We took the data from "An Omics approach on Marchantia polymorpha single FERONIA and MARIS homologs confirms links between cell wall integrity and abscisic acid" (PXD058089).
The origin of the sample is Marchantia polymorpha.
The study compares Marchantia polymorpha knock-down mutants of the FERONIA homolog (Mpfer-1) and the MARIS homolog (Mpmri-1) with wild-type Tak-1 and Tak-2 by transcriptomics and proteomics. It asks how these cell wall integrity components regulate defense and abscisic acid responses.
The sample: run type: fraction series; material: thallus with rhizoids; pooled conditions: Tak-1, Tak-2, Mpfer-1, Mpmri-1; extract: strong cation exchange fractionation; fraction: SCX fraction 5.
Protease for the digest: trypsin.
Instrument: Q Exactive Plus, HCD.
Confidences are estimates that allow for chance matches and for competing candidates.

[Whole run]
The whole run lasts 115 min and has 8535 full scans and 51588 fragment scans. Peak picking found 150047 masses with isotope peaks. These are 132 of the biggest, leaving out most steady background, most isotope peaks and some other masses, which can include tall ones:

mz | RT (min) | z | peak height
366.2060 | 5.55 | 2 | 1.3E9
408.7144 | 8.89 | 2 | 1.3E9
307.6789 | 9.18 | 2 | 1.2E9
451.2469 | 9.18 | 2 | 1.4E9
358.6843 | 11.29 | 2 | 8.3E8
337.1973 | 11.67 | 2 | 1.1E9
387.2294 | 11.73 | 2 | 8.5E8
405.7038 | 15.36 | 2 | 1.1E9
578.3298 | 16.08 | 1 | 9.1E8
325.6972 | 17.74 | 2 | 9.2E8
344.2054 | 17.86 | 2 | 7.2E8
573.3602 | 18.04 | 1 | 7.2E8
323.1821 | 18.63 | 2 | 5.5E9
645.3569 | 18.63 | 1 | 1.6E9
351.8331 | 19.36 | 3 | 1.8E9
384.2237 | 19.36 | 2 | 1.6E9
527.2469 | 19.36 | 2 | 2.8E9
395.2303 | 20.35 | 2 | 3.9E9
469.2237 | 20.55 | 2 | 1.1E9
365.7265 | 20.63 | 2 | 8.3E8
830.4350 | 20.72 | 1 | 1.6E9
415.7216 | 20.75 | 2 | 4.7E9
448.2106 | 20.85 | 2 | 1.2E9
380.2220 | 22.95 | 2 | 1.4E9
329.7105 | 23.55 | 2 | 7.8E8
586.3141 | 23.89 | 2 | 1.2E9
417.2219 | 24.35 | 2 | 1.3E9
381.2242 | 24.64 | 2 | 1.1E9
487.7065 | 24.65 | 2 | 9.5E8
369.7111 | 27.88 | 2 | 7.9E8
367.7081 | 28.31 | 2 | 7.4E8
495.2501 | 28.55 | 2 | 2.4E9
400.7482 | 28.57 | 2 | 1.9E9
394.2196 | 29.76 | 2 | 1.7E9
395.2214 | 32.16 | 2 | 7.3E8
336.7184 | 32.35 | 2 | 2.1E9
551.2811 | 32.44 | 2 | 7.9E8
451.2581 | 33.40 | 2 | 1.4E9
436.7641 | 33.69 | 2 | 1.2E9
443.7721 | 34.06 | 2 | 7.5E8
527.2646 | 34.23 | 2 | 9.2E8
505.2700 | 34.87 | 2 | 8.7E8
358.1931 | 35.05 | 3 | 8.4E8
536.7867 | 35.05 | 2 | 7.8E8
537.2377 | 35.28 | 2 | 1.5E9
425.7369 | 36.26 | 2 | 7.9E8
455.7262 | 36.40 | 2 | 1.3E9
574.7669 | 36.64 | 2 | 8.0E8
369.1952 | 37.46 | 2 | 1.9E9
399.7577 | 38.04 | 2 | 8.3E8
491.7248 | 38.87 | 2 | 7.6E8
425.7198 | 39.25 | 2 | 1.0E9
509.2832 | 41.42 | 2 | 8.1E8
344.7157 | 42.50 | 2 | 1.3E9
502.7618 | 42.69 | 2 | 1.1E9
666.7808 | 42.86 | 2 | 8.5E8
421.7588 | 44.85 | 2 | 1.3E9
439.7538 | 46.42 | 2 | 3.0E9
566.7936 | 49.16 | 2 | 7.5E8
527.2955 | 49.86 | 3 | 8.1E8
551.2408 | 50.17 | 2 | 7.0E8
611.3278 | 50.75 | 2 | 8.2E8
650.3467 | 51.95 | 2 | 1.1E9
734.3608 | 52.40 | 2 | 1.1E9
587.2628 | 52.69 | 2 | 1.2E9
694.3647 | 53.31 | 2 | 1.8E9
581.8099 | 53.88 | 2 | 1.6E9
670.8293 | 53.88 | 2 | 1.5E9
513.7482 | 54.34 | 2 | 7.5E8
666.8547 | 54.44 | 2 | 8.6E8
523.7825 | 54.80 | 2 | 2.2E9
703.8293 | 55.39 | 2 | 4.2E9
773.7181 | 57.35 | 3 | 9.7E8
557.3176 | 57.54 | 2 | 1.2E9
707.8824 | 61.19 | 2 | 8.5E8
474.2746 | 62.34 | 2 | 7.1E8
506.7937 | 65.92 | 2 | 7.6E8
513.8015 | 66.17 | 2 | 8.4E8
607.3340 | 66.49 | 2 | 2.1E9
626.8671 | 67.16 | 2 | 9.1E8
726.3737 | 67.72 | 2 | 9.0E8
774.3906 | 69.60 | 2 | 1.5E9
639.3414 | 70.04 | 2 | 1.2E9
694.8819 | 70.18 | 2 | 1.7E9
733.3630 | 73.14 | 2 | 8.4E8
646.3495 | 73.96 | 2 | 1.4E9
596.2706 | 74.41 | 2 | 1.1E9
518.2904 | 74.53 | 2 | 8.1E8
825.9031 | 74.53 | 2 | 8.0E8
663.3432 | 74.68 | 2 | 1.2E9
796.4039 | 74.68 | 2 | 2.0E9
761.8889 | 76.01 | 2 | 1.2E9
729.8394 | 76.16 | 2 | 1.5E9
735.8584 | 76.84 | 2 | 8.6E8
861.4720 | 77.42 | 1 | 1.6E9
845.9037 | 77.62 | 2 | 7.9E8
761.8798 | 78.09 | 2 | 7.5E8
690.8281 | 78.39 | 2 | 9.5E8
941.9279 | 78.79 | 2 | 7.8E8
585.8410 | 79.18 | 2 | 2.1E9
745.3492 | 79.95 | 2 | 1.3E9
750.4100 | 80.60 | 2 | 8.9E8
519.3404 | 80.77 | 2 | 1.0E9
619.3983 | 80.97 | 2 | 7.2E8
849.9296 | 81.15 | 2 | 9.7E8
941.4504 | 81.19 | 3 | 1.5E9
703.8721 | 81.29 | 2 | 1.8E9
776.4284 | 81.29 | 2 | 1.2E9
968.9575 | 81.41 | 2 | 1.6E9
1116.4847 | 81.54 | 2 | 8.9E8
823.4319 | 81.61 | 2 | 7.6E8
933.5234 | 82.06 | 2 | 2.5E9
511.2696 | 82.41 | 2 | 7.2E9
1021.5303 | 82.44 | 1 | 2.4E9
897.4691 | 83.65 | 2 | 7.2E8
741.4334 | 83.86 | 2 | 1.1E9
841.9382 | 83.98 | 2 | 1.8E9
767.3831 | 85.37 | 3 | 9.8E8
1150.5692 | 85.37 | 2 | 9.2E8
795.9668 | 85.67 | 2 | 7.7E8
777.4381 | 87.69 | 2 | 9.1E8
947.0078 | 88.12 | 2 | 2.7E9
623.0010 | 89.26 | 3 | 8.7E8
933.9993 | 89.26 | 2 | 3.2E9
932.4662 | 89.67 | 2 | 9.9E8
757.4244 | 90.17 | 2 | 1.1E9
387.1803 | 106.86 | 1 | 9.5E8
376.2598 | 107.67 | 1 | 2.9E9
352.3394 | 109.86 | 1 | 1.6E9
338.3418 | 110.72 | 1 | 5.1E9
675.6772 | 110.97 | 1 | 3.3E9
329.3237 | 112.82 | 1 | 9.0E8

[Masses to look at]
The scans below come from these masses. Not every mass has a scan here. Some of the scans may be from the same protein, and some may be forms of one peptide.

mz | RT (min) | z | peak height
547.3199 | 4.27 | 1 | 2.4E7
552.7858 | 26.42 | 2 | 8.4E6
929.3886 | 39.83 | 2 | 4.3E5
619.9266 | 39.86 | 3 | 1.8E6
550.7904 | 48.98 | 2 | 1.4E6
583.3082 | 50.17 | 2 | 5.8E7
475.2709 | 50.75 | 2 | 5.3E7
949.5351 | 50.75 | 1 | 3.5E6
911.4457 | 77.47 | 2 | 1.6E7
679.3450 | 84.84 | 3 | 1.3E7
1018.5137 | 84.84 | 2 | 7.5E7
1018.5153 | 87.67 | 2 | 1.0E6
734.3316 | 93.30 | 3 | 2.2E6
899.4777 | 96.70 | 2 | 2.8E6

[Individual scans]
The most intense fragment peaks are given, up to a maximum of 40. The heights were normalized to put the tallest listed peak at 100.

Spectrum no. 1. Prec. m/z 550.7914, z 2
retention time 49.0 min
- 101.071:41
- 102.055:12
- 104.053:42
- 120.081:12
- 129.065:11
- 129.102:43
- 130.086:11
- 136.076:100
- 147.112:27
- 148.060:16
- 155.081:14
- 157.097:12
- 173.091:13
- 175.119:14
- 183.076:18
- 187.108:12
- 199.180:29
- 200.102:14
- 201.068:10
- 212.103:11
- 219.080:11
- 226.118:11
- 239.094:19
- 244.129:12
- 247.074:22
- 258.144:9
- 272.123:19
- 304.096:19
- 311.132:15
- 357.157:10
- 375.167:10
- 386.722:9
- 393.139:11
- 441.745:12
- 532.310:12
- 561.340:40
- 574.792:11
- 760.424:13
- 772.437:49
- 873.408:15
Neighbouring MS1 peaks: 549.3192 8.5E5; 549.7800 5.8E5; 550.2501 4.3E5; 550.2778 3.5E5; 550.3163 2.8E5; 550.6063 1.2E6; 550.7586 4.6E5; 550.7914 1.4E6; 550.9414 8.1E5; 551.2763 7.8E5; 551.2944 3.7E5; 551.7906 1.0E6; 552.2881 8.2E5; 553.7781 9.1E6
Peaks accounted for: Imm-Q (101.071), a1 (102.055), Imm-F (120.081), y1-H2O (129.102), y1-NH3 (130.086), y1 (147.112), a2 (173.091), b2-H2O (183.076), b3-H2O (311.132), y7++ (386.722), y5 (561.340), y7 (772.437)
Candidates:
- EAQPNPGFLK | 75%
Protein: Uncharacterized protein (AXG93_167s1140, A0A176WPY0), if the peptide is right

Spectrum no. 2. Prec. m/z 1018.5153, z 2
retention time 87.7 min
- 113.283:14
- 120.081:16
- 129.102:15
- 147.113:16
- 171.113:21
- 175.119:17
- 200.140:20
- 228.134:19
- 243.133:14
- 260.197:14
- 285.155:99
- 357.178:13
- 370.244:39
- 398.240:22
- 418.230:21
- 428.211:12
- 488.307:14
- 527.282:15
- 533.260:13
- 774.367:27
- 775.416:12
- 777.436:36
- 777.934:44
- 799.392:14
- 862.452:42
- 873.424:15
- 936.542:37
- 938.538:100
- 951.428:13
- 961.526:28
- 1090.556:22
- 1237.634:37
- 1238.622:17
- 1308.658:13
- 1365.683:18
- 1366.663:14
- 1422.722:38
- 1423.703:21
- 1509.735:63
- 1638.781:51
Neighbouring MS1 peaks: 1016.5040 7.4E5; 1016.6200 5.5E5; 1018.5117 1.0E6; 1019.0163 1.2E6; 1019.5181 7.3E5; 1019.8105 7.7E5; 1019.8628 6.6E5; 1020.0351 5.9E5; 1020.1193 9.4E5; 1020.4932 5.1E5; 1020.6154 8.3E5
Peaks accounted for: Imm-F (120.081), y1-H2O (129.102), y1 (147.113), b2 (171.113), int(NI-CO) (200.140), int(NI) (228.134), int(IE) (243.133), y2 (260.197), b3 (285.155), int(NIE) (357.178), a4 (370.244), b4 (398.240), int(ANIE) (428.211), y4 (488.307), b5 (527.282), y7 (775.416), b9 (799.392), y8 (862.452), y9 (961.526), y10 (1090.556), y11 (1237.634), y12 (1308.658), y13 (1365.683), y14 (1422.722), y15 (1509.735), y16 (1638.781)
Candidates:
- VANIESGGAFEVSSAEDILK | 99%
Protein: Glutaredoxin-dependent peroxiredoxin (AXG93_221s1030, A0A176VNN0)

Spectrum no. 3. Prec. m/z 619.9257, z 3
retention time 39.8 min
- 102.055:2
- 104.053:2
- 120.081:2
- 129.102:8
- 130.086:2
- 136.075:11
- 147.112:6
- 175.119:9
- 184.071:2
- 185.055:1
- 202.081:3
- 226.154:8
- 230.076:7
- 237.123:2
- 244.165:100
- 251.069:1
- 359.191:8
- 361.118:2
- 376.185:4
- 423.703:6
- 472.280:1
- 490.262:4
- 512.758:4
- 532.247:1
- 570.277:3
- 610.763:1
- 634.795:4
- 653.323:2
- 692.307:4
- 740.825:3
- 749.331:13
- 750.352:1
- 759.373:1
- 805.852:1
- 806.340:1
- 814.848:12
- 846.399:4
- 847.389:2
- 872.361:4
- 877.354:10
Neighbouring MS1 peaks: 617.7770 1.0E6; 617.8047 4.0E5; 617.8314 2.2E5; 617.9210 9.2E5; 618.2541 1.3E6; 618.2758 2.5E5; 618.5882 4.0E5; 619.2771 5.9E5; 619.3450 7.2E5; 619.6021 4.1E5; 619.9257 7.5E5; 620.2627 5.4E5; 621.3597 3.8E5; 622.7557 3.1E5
Peaks accounted for: Imm-E (102.055), Imm-M (104.053), Imm-Y (136.075), y1 (175.119), a2 (202.081), b2 (230.076), y4-NH3++ (237.123), b3 (361.118), y4 (490.262), y8++ (512.758), y9++ (570.277), y10++ (634.795), y5 (653.323), y11++ (692.307), y12++ (749.331), y13-H2O++ (805.852), y13-NH3++ (806.340), y13++ (814.848), y14++ (872.361)
Candidates:
- NDMNDEDRNTYSLDR | 99%
Protein: C3H1-type domain-containing protein (AXG93_3661s1340, A0A176VJI4)

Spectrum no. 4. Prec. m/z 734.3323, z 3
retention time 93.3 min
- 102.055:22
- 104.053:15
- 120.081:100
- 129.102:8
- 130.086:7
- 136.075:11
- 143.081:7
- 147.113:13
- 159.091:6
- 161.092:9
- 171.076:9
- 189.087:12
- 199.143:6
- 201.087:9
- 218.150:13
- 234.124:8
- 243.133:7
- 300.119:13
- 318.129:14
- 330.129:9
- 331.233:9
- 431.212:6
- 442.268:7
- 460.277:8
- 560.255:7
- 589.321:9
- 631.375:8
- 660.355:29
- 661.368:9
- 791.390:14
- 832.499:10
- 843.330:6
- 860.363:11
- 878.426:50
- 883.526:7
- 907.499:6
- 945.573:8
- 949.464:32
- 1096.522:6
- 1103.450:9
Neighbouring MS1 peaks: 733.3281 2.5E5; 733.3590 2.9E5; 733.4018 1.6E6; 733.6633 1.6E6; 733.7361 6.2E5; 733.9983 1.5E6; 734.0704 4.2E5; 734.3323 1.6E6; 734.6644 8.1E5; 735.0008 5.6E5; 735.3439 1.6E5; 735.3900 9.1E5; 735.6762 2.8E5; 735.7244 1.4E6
Peaks accounted for: -
Candidates: unassigned

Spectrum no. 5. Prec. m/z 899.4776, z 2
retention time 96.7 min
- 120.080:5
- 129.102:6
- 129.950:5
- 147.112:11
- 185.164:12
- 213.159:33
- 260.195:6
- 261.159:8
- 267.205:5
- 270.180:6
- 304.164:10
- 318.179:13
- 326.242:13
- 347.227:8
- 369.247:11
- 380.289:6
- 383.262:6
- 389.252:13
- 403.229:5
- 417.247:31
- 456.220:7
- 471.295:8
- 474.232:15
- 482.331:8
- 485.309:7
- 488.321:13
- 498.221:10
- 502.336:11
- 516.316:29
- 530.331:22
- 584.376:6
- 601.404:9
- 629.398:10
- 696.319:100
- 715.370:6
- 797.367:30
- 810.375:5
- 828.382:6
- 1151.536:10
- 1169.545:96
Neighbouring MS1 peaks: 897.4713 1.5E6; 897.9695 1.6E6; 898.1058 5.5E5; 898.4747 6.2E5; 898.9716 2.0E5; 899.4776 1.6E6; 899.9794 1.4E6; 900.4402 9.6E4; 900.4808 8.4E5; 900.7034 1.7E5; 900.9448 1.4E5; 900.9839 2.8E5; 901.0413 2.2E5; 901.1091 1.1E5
Peaks accounted for: Imm-F (120.080), y1-H2O (129.102), y1 (147.112), a2 (185.164), b2 (213.159), y2 (260.195), int(LF) (261.159), int(FGV) (304.164), int(LFG) (318.179), b3 (326.242), y3 (347.227), int(VLFG) (417.247), int(PGAFT) (474.232), y4 (498.221), a5 (502.336), b5 (530.331), a6 (601.404), b6 (629.398), y6 (696.319), y7 (797.367), y11-H2O (1151.536), y11 (1169.545)
Candidates:
- IVLFGVPGAFTPTC[+47.9847]SIK | 70%
- IVIFGVPGAFTPTC[+47.9847]SLK | 20%
Protein: Glutaredoxin-dependent peroxiredoxin (AXG93_221s1030, A0A176VNN0)

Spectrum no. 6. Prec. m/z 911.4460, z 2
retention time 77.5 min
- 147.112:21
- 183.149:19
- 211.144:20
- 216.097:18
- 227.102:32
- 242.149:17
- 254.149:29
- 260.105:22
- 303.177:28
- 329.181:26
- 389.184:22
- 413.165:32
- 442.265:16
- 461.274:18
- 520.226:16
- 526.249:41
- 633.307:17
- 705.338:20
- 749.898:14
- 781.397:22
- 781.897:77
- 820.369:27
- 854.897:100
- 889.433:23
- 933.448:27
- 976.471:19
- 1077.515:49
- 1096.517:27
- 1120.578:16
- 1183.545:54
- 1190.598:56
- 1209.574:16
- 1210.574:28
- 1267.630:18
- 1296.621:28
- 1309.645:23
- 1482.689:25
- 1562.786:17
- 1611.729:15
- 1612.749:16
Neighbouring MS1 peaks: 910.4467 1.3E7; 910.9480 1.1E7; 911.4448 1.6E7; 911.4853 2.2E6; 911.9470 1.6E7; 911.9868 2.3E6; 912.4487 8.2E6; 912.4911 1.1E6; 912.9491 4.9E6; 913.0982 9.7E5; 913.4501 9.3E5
Peaks accounted for: y1 (147.112), a2 (183.149), b2 (211.144), int(PE) (227.102), int(PEGE) (413.165), y4 (461.274), b5 (526.249), y6 (705.338), y7 (820.369), y15++ (854.897), b8 (889.433), y8 (933.448), y9 (1096.517), y10 (1183.545), y11 (1296.621), y13 (1482.689), y14 (1611.729)
Candidates:
- IPEGELSYIDEDNSLK | 99%
Protein: Glutaredoxin-dependent peroxiredoxin (AXG93_221s1030, A0A176VNN0)

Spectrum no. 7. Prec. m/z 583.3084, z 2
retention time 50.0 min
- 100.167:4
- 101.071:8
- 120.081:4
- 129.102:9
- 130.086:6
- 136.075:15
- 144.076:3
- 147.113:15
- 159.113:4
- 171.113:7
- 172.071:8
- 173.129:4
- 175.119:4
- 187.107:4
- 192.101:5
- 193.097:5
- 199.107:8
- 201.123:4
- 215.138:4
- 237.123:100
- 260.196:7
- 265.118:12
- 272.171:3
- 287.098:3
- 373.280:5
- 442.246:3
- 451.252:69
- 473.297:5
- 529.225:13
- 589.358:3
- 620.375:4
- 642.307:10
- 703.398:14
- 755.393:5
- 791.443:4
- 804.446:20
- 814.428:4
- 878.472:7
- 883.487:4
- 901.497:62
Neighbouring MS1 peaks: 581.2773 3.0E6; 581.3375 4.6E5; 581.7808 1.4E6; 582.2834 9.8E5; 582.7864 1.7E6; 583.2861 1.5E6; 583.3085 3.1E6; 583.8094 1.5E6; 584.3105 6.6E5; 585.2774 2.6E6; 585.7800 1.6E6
Peaks accounted for: y1-H2O (129.102), y1-NH3 (130.086), Imm-Y (136.075), y1 (147.113), int(PT-CO) (171.113), int(PT) (199.107), a2 (237.123), y2 (260.196), b2 (265.118), y3 (373.280), y8-H2O++ (442.246), y8++ (451.252), int(PTNTD) (529.225), y5 (589.358), int(PTNTDI) (642.307), y6 (703.398), y7 (804.446), y8-H2O (883.487), y8 (901.497)
Candidates:
- TYPTNTDIIK | 99%
Protein: Glutaredoxin-dependent peroxiredoxin (AXG93_221s1030, A0A176VNN0)

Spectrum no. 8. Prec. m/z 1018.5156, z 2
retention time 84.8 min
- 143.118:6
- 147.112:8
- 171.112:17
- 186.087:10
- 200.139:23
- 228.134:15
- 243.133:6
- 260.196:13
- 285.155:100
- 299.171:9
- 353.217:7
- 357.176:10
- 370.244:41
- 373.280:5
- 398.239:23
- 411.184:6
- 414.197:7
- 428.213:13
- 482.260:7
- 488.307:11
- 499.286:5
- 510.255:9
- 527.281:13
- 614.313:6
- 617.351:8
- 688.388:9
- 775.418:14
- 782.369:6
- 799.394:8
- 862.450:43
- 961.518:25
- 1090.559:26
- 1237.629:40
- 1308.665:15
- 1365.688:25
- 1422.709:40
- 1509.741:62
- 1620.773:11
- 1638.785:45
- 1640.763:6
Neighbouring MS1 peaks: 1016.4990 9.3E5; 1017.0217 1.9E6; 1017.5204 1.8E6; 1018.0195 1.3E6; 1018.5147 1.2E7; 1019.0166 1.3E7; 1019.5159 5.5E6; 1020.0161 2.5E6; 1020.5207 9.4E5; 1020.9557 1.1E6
The same precursor as scan 2, but 3 min earlier. The peaks in common include scan 2's y9, y10, y11, y12, y13, y14, y15 and y16.
Peaks accounted for: a2 (143.118), y1 (147.112), b2 (171.112), int(AN) (186.087), int(NI-CO) (200.139), int(NI) (228.134), int(IE) (243.133), y2 (260.196), b3 (285.155), int(ANI) (299.171), int(NIE) (357.176), a4 (370.244), y3 (373.280), b4 (398.239), int(ANIE) (428.213), y4 (488.307), a5 (499.286), b5-NH3 (510.255), b5 (527.281), b6 (614.313), y5 (617.351), y6 (688.388), y7 (775.418), b9-NH3 (782.369), b9 (799.394), y8 (862.450), y9 (961.518), y10 (1090.559), y11 (1237.629), y12 (1308.665), y13 (1365.688), y14 (1422.709), y15 (1509.741), y16-H2O (1620.773), y16 (1638.785)
Candidates:
- VANIESGGAFEVSSAEDILK | 99%
Protein: Glutaredoxin-dependent peroxiredoxin (AXG93_221s1030, A0A176VNN0)

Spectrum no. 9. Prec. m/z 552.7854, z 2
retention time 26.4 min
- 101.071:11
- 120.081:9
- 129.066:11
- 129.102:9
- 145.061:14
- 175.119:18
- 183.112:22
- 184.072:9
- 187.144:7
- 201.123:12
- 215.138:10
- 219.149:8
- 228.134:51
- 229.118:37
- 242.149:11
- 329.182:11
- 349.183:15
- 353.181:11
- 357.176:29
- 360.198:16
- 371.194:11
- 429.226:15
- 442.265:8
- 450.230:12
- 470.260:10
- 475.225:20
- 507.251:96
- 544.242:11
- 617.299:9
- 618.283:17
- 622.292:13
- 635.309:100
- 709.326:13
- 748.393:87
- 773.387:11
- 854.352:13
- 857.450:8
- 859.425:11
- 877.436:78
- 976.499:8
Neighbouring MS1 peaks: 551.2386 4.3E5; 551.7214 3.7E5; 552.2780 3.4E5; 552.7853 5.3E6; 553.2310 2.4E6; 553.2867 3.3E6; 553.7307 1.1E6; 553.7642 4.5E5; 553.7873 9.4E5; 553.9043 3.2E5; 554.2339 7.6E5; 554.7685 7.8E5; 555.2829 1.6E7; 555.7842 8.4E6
Peaks accounted for: a2 (101.071), b2 (129.066), y1 (175.119), int(VE-CO) (201.123), b3 (228.134), int(VE) (229.118), int(LQ) (242.149), a4 (329.182), y3 (349.183), int(ELQ-H2O) (353.181), b4 (357.176), int(ELQ) (371.194), a5 (442.265), y4 (450.230), b5 (470.260), y5 (507.251), y6-H2O (617.299), y6-NH3 (618.283), y6 (635.309), y7 (748.393), y8-H2O (859.425), y8 (877.436), y9 (976.499)
Candidates:
- GAVELQGTSSR | 99%
Protein: C3H1-type domain-containing protein (AXG93_3661s1340, A0A176VJI4)

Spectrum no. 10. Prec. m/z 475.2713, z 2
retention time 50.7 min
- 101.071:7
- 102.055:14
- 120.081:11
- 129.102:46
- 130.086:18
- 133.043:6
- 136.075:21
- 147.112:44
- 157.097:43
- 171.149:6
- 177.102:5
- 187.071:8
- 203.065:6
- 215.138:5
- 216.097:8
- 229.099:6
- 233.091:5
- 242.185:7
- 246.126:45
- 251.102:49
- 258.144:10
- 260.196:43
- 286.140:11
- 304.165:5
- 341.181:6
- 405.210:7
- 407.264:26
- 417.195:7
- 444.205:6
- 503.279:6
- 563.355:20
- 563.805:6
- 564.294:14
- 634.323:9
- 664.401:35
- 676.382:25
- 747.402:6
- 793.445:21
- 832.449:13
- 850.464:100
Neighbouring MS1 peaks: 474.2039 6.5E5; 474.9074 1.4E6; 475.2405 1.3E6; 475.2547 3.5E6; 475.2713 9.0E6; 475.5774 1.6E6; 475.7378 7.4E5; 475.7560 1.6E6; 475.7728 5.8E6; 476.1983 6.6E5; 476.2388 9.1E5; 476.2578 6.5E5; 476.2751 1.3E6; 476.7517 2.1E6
Peaks accounted for: Imm-E (102.055), Imm-F (120.081), a2 (129.102), y1-NH3 (130.086), y1 (147.112), b2 (157.097), int(GE) (187.071), y2-H2O (242.185), a3 (258.144), y2 (260.196), b3 (286.140), int(GVF) (304.165), int(TGVF) (405.210), y3 (407.264), b5 (444.205), y5 (563.355), y6 (664.401), y7 (793.445), y8-H2O (832.449), y8 (850.464)
Candidates:
- VGETGVFIK | 99%
Protein: 4-alpha-glucanotransferase (Mp_3g00810, A0AAF6AW12)

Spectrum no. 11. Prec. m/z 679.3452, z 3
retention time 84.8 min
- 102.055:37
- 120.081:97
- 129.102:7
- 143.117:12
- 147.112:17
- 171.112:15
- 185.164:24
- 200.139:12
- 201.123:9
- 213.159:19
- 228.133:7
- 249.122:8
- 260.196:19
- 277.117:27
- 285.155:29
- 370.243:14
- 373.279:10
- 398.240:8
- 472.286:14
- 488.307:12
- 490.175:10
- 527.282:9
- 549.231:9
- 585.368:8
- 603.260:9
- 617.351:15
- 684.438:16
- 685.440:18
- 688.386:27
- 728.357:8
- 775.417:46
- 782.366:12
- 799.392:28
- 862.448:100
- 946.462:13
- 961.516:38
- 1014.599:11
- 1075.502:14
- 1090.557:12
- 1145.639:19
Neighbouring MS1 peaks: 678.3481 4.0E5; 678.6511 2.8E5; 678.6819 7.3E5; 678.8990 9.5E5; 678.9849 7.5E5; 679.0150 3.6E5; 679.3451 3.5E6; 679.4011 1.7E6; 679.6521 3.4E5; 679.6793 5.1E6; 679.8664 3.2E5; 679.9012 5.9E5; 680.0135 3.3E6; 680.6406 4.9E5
The same neutral mass as scan 2, at another charge, but 3 min earlier. The peaks in common include scan 2's b9, y1, y2, y4, y7, y8, y9 and y10.
Peaks accounted for: Imm-E (102.055), Imm-F (120.081), y1-H2O (129.102), a2 (143.117), y1 (147.112), b2 (171.112), int(NI-CO) (200.139), int(NI) (228.133), int(FE-CO) (249.122), y2 (260.196), int(FE) (277.117), b3 (285.155), a4 (370.243), y3 (373.279), b4 (398.240), y4 (488.307), b5 (527.282), y5 (617.351), y6 (688.386), b8 (728.357), y7 (775.417), b9-NH3 (782.366), b9 (799.392), y8 (862.448), b10 (946.462), y9 (961.516), b11 (1075.502), y10 (1090.557)
Candidates:
- VANIESGGAFEVSSAEDILK | 99%
Protein: Glutaredoxin-dependent peroxiredoxin (AXG93_221s1030, A0A176VNN0)

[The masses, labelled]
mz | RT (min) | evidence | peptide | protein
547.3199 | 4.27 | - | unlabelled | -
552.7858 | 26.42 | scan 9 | GAVELQGTSSR | C3H1-type domain-containing protein (A0A176VJI4)
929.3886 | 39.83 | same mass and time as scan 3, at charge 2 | NDMNDEDRNTYSLDR | C3H1-type domain-containing protein (A0A176VJI4)
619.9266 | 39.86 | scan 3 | NDMNDEDRNTYSLDR | C3H1-type domain-containing protein (A0A176VJI4)
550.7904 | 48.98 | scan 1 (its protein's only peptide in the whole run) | EAQPNPGFLK (uncertain) | Uncharacterized protein (A0A176WPY0), if the peptide is right (rests on one peptide)
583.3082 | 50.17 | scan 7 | TYPTNTDIIK | Glutaredoxin-dependent peroxiredoxin (A0A176VNN0)
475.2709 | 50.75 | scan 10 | VGETGVFIK | 4-alpha-glucanotransferase (A0AAF6AW12)
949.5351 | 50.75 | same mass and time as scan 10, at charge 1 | VGETGVFIK | 4-alpha-glucanotransferase (A0AAF6AW12)
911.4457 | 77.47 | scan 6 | IPEGELSYIDEDNSLK | Glutaredoxin-dependent peroxiredoxin (A0A176VNN0)
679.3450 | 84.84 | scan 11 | VANIESGGAFEVSSAEDILK | Glutaredoxin-dependent peroxiredoxin (A0A176VNN0)
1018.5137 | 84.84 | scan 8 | VANIESGGAFEVSSAEDILK | Glutaredoxin-dependent peroxiredoxin (A0A176VNN0)
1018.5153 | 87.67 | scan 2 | VANIESGGAFEVSSAEDILK | Glutaredoxin-dependent peroxiredoxin (A0A176VNN0)
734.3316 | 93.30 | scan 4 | unlabelled | -
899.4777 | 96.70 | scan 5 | IVLFGVPGAFTPTC[+47.9847]SIK (I or L uncertain) | Glutaredoxin-dependent peroxiredoxin (A0A176VNN0)

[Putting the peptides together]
- Scans 2, 5, 6, 7, 8 and 11: 4 peptides of Glutaredoxin-dependent peroxiredoxin (AXG93_221s1030, A0A176VNN0). These scans cover residues 35-50, 63-79, 116-125 and 167-186 of its 189 residues.
- Scans 3 and 9: 2 peptides of C3H1-type domain-containing protein (AXG93_3661s1340, A0A176VJI4). These scans cover residues 700-725 of its 803 residues.